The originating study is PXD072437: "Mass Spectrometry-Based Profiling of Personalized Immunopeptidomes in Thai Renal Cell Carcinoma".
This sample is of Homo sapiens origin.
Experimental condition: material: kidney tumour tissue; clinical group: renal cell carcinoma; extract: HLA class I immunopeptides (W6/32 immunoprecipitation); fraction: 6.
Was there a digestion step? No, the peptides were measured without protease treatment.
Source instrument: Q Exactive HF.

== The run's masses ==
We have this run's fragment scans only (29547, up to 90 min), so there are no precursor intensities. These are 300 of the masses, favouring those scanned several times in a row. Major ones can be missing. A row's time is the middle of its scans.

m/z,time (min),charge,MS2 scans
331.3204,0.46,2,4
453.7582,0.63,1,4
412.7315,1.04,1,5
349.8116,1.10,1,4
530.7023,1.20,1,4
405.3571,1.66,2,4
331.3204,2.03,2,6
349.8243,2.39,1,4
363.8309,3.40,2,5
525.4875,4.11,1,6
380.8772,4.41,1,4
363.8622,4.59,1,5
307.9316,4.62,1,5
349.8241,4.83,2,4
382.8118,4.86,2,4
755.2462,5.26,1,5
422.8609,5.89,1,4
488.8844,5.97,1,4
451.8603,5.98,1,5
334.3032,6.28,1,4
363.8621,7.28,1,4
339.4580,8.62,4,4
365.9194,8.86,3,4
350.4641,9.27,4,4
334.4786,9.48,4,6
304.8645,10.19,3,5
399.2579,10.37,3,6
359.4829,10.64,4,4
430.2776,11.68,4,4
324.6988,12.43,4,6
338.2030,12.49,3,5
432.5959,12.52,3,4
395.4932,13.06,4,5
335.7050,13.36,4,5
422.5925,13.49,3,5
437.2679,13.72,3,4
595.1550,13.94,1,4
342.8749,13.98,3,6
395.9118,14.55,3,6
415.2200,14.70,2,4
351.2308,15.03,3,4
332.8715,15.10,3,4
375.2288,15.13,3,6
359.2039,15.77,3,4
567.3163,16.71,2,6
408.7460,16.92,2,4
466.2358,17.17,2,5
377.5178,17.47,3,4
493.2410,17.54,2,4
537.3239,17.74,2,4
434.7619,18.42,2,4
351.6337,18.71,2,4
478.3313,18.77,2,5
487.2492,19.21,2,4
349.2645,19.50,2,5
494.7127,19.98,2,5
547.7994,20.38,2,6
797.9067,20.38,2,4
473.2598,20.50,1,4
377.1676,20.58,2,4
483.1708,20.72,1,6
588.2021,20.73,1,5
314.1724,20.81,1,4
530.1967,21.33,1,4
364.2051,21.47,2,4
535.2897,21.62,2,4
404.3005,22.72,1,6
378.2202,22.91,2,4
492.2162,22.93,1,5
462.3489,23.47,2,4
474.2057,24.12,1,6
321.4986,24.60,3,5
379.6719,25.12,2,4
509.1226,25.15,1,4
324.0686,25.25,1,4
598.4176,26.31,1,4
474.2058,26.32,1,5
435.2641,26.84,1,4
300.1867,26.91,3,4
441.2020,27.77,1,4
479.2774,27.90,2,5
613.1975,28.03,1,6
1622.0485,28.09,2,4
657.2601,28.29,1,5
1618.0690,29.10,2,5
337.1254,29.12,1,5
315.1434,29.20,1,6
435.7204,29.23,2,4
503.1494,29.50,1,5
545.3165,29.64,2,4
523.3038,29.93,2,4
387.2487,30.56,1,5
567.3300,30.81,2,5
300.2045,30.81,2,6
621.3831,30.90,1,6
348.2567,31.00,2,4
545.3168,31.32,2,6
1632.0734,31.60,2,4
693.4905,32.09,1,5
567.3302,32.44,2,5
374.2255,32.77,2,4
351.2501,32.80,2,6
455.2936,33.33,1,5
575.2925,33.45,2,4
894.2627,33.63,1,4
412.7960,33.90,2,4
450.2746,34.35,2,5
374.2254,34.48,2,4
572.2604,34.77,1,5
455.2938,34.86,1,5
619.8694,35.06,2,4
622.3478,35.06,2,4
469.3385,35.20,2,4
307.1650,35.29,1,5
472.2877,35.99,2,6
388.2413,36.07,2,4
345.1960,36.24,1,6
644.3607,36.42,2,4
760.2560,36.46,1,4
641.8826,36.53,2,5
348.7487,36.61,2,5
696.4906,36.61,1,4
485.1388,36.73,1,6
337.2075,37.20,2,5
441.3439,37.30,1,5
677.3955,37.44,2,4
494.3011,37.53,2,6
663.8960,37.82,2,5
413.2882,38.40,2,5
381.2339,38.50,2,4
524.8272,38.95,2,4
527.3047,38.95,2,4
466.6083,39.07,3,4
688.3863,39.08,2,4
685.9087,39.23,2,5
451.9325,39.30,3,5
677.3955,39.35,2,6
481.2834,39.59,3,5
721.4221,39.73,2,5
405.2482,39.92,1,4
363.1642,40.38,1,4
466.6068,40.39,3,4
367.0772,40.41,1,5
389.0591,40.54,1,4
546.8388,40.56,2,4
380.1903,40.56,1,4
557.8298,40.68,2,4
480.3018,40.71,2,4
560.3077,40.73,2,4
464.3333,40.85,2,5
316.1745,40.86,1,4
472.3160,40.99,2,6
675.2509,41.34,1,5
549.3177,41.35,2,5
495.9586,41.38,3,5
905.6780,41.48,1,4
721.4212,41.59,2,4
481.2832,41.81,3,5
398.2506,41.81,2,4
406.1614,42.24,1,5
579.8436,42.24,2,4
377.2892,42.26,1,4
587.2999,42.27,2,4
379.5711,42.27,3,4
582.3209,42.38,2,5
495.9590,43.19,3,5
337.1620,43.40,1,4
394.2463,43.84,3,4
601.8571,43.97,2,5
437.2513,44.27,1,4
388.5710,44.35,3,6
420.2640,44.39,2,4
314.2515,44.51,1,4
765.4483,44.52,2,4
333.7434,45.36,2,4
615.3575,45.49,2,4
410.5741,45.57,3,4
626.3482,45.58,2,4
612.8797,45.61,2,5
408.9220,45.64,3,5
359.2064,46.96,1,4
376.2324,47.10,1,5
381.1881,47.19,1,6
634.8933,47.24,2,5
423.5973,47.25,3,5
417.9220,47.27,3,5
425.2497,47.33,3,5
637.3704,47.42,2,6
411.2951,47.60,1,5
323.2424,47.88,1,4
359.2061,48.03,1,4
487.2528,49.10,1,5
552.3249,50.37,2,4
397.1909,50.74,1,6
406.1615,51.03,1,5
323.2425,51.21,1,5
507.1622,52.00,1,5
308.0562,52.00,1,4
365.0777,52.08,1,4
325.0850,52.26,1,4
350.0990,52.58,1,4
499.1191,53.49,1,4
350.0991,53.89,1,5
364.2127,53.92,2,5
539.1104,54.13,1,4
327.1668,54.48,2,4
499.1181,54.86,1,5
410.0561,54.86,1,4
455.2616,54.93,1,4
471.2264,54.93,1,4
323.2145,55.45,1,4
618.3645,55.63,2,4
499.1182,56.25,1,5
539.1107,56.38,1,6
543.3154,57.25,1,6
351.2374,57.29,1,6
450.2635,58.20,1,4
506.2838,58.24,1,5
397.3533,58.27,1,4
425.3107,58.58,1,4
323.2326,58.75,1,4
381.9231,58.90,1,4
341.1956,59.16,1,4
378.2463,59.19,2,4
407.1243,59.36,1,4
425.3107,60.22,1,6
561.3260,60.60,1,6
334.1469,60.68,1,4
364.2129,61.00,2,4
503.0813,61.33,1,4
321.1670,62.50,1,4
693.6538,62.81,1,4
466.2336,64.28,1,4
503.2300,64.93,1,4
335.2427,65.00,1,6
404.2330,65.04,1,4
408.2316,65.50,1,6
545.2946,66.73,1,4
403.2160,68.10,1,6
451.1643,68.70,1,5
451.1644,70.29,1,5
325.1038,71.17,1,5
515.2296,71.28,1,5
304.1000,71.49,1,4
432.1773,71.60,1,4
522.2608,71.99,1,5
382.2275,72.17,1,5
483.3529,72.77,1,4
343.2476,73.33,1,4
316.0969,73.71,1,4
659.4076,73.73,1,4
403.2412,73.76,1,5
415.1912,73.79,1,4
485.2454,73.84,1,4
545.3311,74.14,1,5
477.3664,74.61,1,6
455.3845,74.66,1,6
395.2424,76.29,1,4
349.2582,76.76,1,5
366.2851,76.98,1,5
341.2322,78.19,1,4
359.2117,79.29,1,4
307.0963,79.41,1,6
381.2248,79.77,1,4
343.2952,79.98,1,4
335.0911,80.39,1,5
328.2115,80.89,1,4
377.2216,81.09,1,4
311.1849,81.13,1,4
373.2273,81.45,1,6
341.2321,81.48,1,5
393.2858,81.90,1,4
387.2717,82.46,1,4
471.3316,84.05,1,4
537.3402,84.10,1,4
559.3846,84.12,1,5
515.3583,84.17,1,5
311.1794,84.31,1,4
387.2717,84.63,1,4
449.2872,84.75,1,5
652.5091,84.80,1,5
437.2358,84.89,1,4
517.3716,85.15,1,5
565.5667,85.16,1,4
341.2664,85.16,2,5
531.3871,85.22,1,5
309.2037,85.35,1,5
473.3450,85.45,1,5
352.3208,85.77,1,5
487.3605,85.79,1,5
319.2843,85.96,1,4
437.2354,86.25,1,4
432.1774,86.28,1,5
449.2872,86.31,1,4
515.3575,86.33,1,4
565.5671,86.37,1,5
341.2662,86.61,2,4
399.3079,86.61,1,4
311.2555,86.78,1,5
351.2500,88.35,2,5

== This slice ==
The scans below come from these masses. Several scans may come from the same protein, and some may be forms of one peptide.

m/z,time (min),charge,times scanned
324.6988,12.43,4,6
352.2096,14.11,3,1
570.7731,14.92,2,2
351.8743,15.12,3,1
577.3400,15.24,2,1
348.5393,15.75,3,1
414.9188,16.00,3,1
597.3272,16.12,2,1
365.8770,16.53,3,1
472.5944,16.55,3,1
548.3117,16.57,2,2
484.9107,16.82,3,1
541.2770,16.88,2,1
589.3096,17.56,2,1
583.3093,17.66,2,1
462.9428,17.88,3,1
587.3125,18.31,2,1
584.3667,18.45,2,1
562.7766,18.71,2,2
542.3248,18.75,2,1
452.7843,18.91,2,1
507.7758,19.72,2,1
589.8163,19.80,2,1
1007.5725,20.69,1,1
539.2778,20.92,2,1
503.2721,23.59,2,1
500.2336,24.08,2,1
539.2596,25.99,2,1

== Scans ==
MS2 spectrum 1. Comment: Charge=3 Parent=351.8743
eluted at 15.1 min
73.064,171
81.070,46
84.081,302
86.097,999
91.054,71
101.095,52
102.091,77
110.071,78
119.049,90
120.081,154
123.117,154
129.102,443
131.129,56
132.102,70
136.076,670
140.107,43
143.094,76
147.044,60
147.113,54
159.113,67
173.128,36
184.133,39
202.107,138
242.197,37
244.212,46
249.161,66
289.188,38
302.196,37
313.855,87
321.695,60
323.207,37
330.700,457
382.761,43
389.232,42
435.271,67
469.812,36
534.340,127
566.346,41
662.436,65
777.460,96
Marked peaks:
mz,ion
86.097,imm. L/I
136.076,imm. Y
84.081,imm. K-NH3
120.081,imm. F
534.340,y4
777.460,y6
132.102,y1
435.271,y3
249.161,a2
662.436,y5
389.232,y6++
323.207,y5-NH3++
Peptide call: YIDKVRFL [0.99]

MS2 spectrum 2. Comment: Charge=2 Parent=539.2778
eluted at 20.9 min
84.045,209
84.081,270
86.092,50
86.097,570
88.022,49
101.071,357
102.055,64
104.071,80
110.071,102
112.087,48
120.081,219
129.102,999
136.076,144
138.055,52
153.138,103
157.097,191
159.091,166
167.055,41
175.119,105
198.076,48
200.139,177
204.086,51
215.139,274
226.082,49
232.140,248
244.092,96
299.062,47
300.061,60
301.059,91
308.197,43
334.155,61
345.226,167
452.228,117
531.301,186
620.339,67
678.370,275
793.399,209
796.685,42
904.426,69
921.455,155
Marked peaks:
mz,ion
129.102,a2
86.097,imm. L/I
101.071,imm. Q
678.370,y5
232.140,y2
120.081,imm. F
84.045,imm. Q-NH3
793.399,y6
157.097,b2
531.301,y4
345.226,y3
159.091,imm. W
921.455,y7
452.228,y7-H2O++
175.119,y1
244.092,int(QD)
904.426,y7-NH3
334.155,int(FW)
112.087,imm. R-NH3
Peptide call: GVQDFWIGR [0.99]

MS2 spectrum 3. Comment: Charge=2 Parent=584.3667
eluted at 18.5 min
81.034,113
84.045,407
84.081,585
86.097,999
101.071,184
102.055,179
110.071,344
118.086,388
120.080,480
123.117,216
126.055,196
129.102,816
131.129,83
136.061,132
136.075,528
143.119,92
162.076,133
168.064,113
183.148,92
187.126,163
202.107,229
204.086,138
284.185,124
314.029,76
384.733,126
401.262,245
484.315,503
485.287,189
Marked peaks: no assignments
Peptide call: no reliable match

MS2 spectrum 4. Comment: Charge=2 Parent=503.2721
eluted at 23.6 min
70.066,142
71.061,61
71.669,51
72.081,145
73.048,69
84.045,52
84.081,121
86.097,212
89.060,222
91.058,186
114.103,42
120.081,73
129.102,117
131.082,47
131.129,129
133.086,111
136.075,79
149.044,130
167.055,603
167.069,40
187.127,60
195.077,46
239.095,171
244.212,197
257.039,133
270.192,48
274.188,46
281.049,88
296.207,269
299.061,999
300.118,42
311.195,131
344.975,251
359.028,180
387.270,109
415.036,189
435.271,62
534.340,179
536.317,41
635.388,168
Marked peaks:
mz,ion
86.097,imm. L/I
534.340,y4
635.388,y5
72.081,imm. V
387.270,y3
120.081,imm. F
84.045,a1
195.077,b2-H2O
274.188,y2
300.118,b3
Peptide call: (pyro)-QTSATFLRV [0.99]

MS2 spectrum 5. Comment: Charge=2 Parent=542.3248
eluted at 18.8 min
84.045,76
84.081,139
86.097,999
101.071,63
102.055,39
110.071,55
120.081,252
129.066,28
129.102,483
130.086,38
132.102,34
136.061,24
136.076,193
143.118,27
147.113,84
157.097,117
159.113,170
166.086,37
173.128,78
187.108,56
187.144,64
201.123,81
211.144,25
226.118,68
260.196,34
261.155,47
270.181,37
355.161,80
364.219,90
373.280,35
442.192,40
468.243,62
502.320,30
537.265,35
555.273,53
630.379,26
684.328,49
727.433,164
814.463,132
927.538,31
Marked peaks:
mz,ion
86.097,imm. L/I
129.102,a2
727.433,y6
84.081,imm. K-NH3
814.463,y7
157.097,b2
364.219,y6++
147.113,y1
201.123,int(IS)
355.161,int(PQE)
173.128,int(IS-CO)
84.045,imm. E-H2O
226.118,int(PQ)
101.071,imm. Q
468.243,int(PQEL)
442.192,int(SPQE)
102.055,imm. E
130.086,y1-NH3
270.181,b3
373.280,y3
260.196,y2
502.320,y4
630.379,y5
Peptide call: GVISPQELLK [0.99]

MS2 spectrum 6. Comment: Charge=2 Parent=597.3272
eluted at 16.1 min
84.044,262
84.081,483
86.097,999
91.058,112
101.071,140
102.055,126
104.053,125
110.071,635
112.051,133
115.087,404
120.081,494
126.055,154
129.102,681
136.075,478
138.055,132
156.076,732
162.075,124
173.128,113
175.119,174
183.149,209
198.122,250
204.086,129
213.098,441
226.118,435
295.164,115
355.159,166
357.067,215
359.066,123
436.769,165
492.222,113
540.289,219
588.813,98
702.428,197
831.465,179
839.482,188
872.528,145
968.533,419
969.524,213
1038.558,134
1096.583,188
Marked peaks:
mz,ion
86.097,imm. L/I
156.076,y1
110.071,imm. H
213.098,y2
226.118,b2
968.533,y8
84.044,imm. E-H2O
198.122,a2
540.289,y9-NH3++
839.482,y7
1096.583,y9
355.159,b3
101.071,imm. Q
1038.558,b9
102.055,imm. E
104.053,imm. M
588.813,parent-NH3++
Peptide call: PQEMLRLLGH [0.99]

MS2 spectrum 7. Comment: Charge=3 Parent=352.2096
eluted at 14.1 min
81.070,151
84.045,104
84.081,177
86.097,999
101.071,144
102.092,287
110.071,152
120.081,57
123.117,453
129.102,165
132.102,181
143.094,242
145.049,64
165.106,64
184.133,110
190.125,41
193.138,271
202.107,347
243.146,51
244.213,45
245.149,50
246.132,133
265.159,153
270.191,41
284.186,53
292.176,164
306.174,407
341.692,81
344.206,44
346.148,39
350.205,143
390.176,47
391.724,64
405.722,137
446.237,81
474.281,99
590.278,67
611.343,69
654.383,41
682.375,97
Marked peaks:
mz,ion
86.097,imm. L/I
306.174,b5++
132.102,y1
110.071,imm. H
101.071,imm. Q
405.722,b7++
84.045,imm. Q-NH3
474.281,b4
682.375,b6
341.692,b6++
611.343,b5
120.081,imm. F
270.191,b2
654.383,a6
Peptide call: RLFGHAQLI [0.99]

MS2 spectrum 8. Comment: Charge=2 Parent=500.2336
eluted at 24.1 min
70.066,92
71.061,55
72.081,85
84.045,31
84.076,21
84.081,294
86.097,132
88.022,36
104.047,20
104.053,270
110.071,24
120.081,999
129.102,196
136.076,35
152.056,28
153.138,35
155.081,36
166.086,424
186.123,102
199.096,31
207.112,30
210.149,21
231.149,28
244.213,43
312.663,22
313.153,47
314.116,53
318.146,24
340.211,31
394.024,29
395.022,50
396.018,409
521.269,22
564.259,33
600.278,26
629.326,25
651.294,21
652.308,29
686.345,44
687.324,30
Marked peaks:
mz,ion
120.081,imm. F
166.086,y1
84.081,imm. K-NH3
104.053,imm. M
186.123,int(GK)
314.116,b3
313.153,y2
686.345,y6
155.081,a2
84.045,a1
600.278,b6
629.326,y5
Peptide call: (pyro)-QAMGKTSFF [0.99]

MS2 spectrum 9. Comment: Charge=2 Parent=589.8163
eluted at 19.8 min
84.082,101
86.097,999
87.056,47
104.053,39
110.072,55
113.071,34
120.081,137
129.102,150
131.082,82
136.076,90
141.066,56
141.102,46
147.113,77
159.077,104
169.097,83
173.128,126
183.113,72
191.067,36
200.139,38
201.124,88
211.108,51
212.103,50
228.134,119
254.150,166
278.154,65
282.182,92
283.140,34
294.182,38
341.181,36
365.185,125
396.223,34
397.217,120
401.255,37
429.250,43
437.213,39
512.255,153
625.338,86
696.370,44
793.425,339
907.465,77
Marked peaks:
mz,ion
86.097,imm. L/I
793.425,y7
254.150,b3-H2O
512.255,y4
129.102,y1-H2O
120.081,imm. F
173.128,int(SL-CO)
365.185,y3
397.217,y7++
228.134,int(LN)
159.077,b2
84.082,imm. K-NH3
282.182,int(PAL)
201.124,int(SL)
625.338,y5
169.097,int(PA)
131.082,a2
907.465,y8
147.113,y1
183.113,int(SL-H2O)
278.154,y2
141.066,b2-H2O
212.103,int(NP)
87.056,imm. N
141.102,int(PA-CO)
696.370,y6
429.250,int(PALF)
104.053,imm. M
200.139,int(LN-CO)
396.223,int(LNPA)
283.140,int(NPA)
Peptide call: ASLNPALFSMK [0.99]

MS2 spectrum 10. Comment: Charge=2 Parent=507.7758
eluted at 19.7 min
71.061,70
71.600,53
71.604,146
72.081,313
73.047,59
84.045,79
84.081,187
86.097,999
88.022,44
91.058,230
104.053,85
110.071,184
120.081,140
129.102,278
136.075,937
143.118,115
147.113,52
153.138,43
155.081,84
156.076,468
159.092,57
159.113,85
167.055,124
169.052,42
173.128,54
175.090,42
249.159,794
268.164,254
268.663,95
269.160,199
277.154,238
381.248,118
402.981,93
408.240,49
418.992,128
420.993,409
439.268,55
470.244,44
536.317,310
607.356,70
Marked peaks:
mz,ion
86.097,imm. L/I
136.075,imm. Y
249.159,a2
156.076,y1
536.317,y5
268.164,int(PGL)
277.154,b2
269.160,y2
110.071,imm. H
381.248,int(PGLL)
268.663,y5++
104.053,imm. M
155.081,int(PG)
607.356,y6
439.268,y4
Peptide call: YIMAPGLLH [0.99]

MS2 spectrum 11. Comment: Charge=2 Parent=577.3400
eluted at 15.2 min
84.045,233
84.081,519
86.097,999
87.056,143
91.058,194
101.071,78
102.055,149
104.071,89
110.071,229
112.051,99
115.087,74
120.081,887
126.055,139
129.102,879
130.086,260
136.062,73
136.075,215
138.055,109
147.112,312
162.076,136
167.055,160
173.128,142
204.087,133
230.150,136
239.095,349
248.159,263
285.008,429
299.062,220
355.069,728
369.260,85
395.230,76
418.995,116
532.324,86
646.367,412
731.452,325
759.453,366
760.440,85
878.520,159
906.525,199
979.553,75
Marked peaks:
mz,ion
86.097,imm. L/I
120.081,imm. F
129.102,y1-H2O
84.081,imm. K-NH3
646.367,b5
759.453,b6
731.452,a6
147.112,y1
248.159,y2
130.086,y1-NH3
136.075,imm. Y
906.525,b7
878.520,a7
87.056,imm. N
230.150,y2-H2O
532.324,b4
369.260,b3
395.230,y3
979.553,y8-H2O
Peptide call: RVLYNLFTK [0.99]

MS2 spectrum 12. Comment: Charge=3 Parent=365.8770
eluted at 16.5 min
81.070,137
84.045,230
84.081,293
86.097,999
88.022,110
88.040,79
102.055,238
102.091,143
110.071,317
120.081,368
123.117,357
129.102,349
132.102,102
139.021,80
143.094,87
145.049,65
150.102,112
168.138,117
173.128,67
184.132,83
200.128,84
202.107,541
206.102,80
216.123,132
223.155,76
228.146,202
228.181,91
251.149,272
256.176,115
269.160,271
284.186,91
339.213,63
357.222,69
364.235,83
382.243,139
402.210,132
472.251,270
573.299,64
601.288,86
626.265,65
Marked peaks:
mz,ion
86.097,imm. L/I
120.081,b2-NH3++
110.071,imm. H
251.149,y2-H2O
269.160,y2
472.251,b4
102.055,imm. E
84.045,imm. E-H2O
382.243,y3
256.176,b2
132.102,y1
228.181,a2
601.288,b5
364.235,y3-H2O
88.040,imm. D
357.222,b3
573.299,a5
339.213,b3-H2O
Peptide call: RVTDEILHL [0.99]

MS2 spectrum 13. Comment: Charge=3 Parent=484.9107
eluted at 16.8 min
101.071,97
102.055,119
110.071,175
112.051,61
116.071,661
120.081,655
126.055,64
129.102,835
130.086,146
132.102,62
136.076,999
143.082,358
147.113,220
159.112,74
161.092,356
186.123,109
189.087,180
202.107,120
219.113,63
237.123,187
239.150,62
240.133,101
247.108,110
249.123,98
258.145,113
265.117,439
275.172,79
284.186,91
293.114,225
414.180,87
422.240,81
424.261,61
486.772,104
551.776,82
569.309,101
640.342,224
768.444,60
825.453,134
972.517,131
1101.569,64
Marked peaks:
mz,ion
136.076,imm. Y
129.102,y1-H2O
120.081,imm. F
265.117,int(TY)
161.092,a2
293.114,int(YE)
640.342,y5
147.113,y1
237.123,int(TY-CO)
189.087,b2
130.086,y1-NH3
825.453,y7
972.517,y8
102.055,imm. E
258.145,y2-NH3
247.108,int(TY-H2O)
186.123,int(GK)
486.772,y8++
569.309,y4
101.071,imm. Q
422.240,y3
275.172,y2
1101.569,y9
219.113,int(AF)
768.444,y6
Peptide call: STYEFGKAFFQK [0.99]

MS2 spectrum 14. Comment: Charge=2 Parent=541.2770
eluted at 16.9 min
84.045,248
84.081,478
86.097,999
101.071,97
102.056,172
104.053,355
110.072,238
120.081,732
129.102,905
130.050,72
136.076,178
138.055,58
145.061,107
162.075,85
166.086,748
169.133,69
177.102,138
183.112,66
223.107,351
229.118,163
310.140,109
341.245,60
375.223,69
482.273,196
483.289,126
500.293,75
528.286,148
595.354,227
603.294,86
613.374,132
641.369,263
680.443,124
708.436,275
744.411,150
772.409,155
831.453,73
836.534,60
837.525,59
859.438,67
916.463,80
Marked peaks:
mz,ion
86.097,imm. L/I
166.086,y1
120.081,imm. F
104.053,imm. M
223.107,y2
641.369,b6
772.409,b7
744.411,a7
528.286,b5
613.374,a6
310.140,y3
145.061,int(SG)
916.463,b9
500.293,a5
831.453,a8
859.438,b8
Peptide call: ARNSVLMSGF [0.99]

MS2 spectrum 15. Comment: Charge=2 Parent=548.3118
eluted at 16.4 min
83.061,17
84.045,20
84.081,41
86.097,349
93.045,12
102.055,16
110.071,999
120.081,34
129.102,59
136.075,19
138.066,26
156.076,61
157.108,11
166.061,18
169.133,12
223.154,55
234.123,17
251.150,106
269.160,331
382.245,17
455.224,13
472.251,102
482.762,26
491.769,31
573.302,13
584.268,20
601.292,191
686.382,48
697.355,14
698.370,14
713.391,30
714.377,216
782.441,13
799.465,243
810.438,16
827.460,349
The same neutral mass as scan 12, in a different charge state and at about the same time. Shared peaks include scan 12's b4, b5, y2 and y3.
Marked peaks:
mz,ion
110.071,imm. H
86.097,imm. L/I
827.460,b7
269.160,y2
799.465,a7
714.377,b6
601.292,b5
251.150,y2-H2O
472.251,b4
686.382,a6
482.762,b8++
584.268,b5-NH3
84.045,imm. E-H2O
382.245,y3
810.438,b7-NH3
102.055,imm. E
697.355,b6-NH3
455.224,b4-NH3
573.302,a5
Peptide call: RVTDEILHL [0.99]

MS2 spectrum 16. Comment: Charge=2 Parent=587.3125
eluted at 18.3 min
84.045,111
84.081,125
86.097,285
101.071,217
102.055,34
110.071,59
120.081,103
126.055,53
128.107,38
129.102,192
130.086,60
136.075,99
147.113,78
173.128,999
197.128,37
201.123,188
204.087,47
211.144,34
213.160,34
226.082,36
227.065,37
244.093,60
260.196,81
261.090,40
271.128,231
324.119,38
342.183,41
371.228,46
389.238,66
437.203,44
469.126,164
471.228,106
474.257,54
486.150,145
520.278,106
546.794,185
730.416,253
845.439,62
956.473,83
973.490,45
Marked peaks:
mz,ion
173.128,a2
86.097,imm. L/I
730.416,y6
101.071,imm. Q
129.102,y1-H2O
201.123,b2
84.081,imm. K-NH3
84.045,imm. E-H2O
471.228,int(PLME)
520.278,y4
956.473,y8-NH3
260.196,y2
147.113,y1
389.238,y3
845.439,y7
130.086,y1-NH3
244.093,int(QD)
371.228,y3-H2O
973.490,y8
342.183,int(PLM)
261.090,int(ME)
211.144,int(PL)
102.055,imm. E
Peptide call: TVQDPLMELK [0.99]

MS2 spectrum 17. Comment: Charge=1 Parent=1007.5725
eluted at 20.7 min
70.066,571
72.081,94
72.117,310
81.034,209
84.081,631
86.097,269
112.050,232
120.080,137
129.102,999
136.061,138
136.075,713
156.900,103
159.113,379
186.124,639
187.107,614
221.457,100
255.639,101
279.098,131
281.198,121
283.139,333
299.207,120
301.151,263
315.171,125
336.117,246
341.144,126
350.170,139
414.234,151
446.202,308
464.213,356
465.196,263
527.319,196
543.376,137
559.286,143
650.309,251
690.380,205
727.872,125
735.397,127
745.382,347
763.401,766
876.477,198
Marked peaks:
mz,ion
763.401,b7
136.075,imm. Y
84.081,imm. K-NH3
187.107,b2
159.113,a2
464.213,int(YDGK)
745.382,b7-H2O
86.097,imm. L/I
301.151,int(DGK)
465.196,b4
650.309,b6
336.117,int(YDG)
876.477,b8
414.234,int(DGKL)
350.170,b3
543.376,y5
735.397,a7
299.207,int(GKL)
72.081,imm. V
Peptide call: SVYDGKLLI [0.98]

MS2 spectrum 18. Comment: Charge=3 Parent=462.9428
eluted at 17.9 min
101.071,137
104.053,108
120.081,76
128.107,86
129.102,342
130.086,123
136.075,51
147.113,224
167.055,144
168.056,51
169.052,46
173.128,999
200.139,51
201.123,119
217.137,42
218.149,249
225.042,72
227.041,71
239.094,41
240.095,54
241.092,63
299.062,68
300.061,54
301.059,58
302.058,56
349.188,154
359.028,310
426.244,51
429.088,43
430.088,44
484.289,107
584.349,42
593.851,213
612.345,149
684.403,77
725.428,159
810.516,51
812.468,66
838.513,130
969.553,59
Marked peaks:
mz,ion
173.128,a2
129.102,y1-H2O
218.149,y2
147.113,y1
593.851,y10++
349.188,y3
612.345,b11-NH3++
101.071,imm. Q
130.086,y1-NH3
201.123,b2
104.053,imm. M
484.289,int(LRVD)
684.403,b6
812.468,b7
200.139,y2-H2O
Peptide call: TVLRVDQIIMAK [0.99]

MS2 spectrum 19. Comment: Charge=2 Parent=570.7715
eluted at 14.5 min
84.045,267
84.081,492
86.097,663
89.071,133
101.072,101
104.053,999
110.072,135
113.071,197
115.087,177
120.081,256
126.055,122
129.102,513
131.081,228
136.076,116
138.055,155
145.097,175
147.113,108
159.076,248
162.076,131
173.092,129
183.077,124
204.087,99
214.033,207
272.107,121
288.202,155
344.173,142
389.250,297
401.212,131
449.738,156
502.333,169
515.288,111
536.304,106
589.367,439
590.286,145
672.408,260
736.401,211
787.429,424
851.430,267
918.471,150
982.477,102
Marked peaks:
mz,ion
104.053,imm. M
86.097,imm. L/I
589.367,y5
787.429,y7-CH4SO
389.250,y3
851.430,y7
672.408,y6-CH4SO
159.076,b2
131.081,a2
736.401,y6
502.333,y4
288.202,y2
918.471,y8-CH4SO
272.107,b3-H2O
982.477,y8
Peptide call: GTMDM(ox)SITRL [0.99]

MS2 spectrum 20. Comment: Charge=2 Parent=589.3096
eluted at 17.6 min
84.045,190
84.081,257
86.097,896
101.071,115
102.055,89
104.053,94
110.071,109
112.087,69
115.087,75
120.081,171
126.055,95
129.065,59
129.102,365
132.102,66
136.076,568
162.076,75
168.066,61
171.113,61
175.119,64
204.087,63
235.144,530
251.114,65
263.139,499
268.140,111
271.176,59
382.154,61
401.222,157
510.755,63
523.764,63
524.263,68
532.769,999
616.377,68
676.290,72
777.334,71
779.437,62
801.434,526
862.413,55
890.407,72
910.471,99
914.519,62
Marked peaks:
mz,ion
86.097,imm. L/I
136.076,imm. Y
84.045,a1
101.071,imm. Q
268.140,b2
910.471,y7
104.053,imm. M
676.290,b5
890.407,b7
777.334,b6
112.087,imm. R-NH3
524.263,b8++ isotope
616.377,y5
132.102,y1
251.114,b2-NH3
523.764,b8++
779.437,y6
382.154,b3-NH3
271.176,y2-NH3
Peptide call: (pyro)-QRMYNTLRL [0.99]

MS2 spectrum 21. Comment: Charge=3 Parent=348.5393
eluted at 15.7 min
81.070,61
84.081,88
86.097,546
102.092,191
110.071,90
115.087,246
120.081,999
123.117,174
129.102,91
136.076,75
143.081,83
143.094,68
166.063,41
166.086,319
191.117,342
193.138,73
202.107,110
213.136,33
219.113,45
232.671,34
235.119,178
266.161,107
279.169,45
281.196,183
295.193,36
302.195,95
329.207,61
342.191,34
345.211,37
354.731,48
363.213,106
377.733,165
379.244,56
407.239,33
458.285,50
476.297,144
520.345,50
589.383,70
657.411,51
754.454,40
Marked peaks:
mz,ion
120.081,imm. F
86.097,imm. L/I
191.117,int(AF-CO)
166.086,y1
115.087,a2
235.119,int(PH)
377.733,y6++
476.297,int(PHKI)
266.161,int(HK)
363.213,int(PHK)
110.071,imm. H
84.081,imm. K-NH3
143.081,b2
589.383,int(PHKII)
329.207,y5++
379.244,int(HKI)
657.411,y5
520.345,y4
219.113,int(AF)
279.169,y2
754.454,y6
Peptide call: AAFPHKIIF [0.99]

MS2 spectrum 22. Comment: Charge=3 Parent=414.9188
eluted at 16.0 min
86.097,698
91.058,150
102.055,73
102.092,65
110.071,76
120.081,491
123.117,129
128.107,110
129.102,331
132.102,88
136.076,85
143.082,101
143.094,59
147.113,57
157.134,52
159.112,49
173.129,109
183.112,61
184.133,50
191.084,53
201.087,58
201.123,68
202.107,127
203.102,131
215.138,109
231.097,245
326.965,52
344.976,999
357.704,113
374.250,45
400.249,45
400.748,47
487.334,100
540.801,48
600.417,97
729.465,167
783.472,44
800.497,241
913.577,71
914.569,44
Marked peaks:
mz,ion
86.097,imm. L/I
129.102,y1-H2O
800.497,y7
729.465,y6
173.129,a2
487.334,y4
600.417,y5
102.055,imm. E
913.577,y8
201.123,b2
183.112,b2-H2O
147.113,y1
400.748,y7++
374.250,y3
783.472,y7-NH3
Peptide call: VTELAELIRAK [0.99]

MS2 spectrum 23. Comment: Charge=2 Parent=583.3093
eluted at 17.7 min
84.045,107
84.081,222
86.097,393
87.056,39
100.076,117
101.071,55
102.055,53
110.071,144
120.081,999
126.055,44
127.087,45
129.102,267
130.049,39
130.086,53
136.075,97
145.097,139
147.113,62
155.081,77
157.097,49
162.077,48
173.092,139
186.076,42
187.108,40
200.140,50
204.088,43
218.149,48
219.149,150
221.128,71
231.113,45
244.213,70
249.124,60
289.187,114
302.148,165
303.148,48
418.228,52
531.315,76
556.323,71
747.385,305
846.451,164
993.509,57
Marked peaks:
mz,ion
120.081,imm. F
86.097,imm. L/I
747.385,y7
129.102,y1-H2O
84.081,imm. K-NH3
302.148,b3-H2O
846.451,y8
145.097,a2
173.092,b2
289.187,y3
84.045,imm. E-H2O
155.081,b2-H2O
531.315,y5
221.128,int(TF-CO)
147.113,y1
249.124,int(TF)
993.509,y9
102.055,imm. E
130.086,y1-NH3
418.228,y4
200.140,y2-H2O
218.149,y2
231.113,int(TF-H2O)
187.108,int(VS)
Peptide call: ATFVSELEAAK [0.99]

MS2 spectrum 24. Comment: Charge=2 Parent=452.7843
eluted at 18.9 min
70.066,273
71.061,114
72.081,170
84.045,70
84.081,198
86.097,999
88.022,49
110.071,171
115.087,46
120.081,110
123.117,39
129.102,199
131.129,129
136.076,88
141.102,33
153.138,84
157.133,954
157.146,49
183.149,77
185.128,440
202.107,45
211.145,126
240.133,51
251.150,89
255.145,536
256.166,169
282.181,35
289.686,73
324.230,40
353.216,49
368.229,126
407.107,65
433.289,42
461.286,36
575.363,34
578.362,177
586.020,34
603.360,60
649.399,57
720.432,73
Marked peaks:
mz,ion
86.097,imm. L/I
157.133,a2
255.145,y2
185.128,b2
70.066,imm. P
578.362,y5
110.071,imm. H
72.081,imm. V
256.166,b3
211.145,int(PI)
368.229,y3
251.150,int(LH)
183.149,int(PI-CO)
720.432,y7
289.686,y5++
649.399,y6
240.133,int(AAP)
353.216,int(IAAP)
324.230,int(PIL)
461.286,int(PILH)
282.181,int(API)
Peptide call: AIAAPILHV [0.85]

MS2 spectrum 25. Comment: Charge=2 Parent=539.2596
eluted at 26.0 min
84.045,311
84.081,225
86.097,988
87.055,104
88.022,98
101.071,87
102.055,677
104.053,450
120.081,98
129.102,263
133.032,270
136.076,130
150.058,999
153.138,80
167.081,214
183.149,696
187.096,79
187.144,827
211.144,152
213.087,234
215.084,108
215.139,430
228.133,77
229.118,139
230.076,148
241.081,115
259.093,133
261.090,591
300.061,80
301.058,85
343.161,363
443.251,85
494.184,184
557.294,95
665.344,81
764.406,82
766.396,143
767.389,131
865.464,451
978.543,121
Marked peaks:
mz,ion
150.058,y1
86.097,imm. L/I
187.144,a2
102.055,imm. E
261.090,y2-H2O
104.053,imm. M
215.139,b2
343.161,int(IDN)
84.045,imm. E-H2O
230.076,int(DN)
229.118,int(ID)
259.093,int(EE)
241.081,int(EE-H2O)
87.055,imm. N
557.294,b5
443.251,b4
228.133,int(NI)
Peptide call: TIIDNIEEM [0.99]

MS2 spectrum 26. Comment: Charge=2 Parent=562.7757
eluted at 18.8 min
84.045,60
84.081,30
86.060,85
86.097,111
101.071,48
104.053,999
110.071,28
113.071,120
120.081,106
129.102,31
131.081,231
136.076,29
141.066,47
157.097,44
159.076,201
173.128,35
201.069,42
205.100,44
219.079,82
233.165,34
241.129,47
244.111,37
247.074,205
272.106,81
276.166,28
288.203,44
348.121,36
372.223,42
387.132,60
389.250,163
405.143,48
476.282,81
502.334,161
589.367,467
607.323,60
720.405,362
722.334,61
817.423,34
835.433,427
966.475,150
Relative to scan 19, this peptide measures about 15.99 Da lighter. Shared peaks include scan 19's b2, y2, y3, y4 and y5. Shifted by that mass: that scan's y6 to 720.405, y7 to 835.433, y8 to 966.475.
Marked peaks:
mz,ion
104.053,imm. M
589.367,y5
835.433,y7
720.405,y6
131.081,a2
247.074,int(MD)
159.076,b2
389.250,y3
502.334,y4
966.475,y8
86.097,imm. L/I
219.079,int(MS)
272.106,b3-H2O
387.132,b4-H2O
405.143,b4
141.066,b2-H2O
288.203,y2
372.223,y3-NH3
201.069,int(MS-H2O)
348.121,int(TMD)
817.423,y7-H2O
Peptide call: GTMDMSITRL [0.99]

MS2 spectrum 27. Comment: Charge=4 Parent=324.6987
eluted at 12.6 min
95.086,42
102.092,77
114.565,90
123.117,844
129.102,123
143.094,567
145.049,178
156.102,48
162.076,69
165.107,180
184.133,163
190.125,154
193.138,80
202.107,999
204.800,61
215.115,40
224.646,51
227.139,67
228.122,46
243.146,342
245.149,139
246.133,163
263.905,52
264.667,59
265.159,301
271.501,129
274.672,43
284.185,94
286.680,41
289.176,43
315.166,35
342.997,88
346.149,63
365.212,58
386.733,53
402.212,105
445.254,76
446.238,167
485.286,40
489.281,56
Marked peaks: no assignments
Peptide call: no reliable match

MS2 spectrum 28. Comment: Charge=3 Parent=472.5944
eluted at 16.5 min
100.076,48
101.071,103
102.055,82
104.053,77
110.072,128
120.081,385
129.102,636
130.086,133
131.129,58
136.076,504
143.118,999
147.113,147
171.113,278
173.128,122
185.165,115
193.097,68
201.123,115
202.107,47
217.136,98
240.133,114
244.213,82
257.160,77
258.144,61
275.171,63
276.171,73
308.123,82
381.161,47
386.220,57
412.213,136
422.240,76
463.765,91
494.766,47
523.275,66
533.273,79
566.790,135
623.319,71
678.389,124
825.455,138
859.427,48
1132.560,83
Marked peaks:
mz,ion
143.118,a2
129.102,y1-H2O
136.076,imm. Y
120.081,imm. F
171.113,b2
147.113,y1
825.455,y6
566.790,y9++
130.086,y1-NH3
678.389,y5
173.128,int(LS-CO)
201.123,int(LS)
101.071,imm. Q
1132.560,y9
308.123,int(SGY)
533.273,y4-NH3
257.160,y2-H2O
422.240,y3
276.171,int(FK)
523.275,y8++
275.171,y2
258.144,y2-NH3
494.766,y7++
Peptide call: AVLSGYFKQFQK [0.99]

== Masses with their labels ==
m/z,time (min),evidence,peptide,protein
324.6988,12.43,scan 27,unassigned,-
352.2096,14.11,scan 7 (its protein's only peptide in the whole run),RLFGHAQLI,TMEM9B (rests on one peptide)
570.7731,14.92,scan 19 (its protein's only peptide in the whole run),GTMDM(ox)SITRL,ANAPC1 (rests on one peptide)
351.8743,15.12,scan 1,YIDKVRFL,VIM
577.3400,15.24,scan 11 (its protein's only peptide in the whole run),RVLYNLFTK,PARVA (or a close relative) (rests on one peptide)
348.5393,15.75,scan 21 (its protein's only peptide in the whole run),AAFPHKIIF,SPINK13 (rests on one peptide)
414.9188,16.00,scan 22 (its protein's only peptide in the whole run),VTELAELIRAK,GBP4 (rests on one peptide)
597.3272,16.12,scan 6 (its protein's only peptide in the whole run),PQEMLRLLGH,FDXR (rests on one peptide)
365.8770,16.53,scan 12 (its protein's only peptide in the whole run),RVTDEILHL,PAPOLA (or a close relative) (rests on one peptide)
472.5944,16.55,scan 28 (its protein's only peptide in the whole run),AVLSGYFKQFQK,PRRC2C (rests on one peptide)
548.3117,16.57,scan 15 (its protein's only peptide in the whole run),RVTDEILHL,PAPOLA (or a close relative) (rests on one peptide)
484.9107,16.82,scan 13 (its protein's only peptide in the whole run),STYEFGKAFFQK,SLC25A40 (rests on one peptide)
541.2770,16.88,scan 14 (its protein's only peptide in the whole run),ARNSVLMSGF,AMPD2 (rests on one peptide)
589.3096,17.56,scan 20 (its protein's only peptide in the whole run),(pyro)-QRMYNTLRL,ABCF3 (rests on one peptide)
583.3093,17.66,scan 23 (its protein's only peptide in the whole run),ATFVSELEAAK,TADA1 (rests on one peptide)
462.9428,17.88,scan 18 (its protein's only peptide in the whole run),TVLRVDQIIMAK,CCT8 (rests on one peptide)
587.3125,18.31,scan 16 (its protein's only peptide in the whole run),TVQDPLMELK,DST (rests on one peptide)
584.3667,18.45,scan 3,unassigned,-
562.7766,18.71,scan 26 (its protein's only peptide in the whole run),GTMDMSITRL,ANAPC1 (rests on one peptide)
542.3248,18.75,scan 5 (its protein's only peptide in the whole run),GVISPQELLK,DCP1B (rests on one peptide)
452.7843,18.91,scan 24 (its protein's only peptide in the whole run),AIAAPILHV,GGT5 (rests on one peptide)
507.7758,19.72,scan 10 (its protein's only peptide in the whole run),YIMAPGLLH,UBAP2L (rests on one peptide)
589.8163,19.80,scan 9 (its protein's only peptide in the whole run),ASLNPALFSMK,BAZ2A (rests on one peptide)
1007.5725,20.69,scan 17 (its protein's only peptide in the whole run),SVYDGKLLI,PON2 (rests on one peptide)
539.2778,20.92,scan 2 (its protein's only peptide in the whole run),GVQDFWIGR,B3GNT5 (rests on one peptide)
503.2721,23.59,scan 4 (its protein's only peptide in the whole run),(pyro)-QTSATFLRV,PSMC1 (rests on one peptide)
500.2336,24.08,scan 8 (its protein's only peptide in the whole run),(pyro)-QAMGKTSFF,GLYR1 (rests on one peptide)
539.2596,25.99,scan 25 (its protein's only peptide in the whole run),TIIDNIEEM,CLEC2B (rests on one peptide)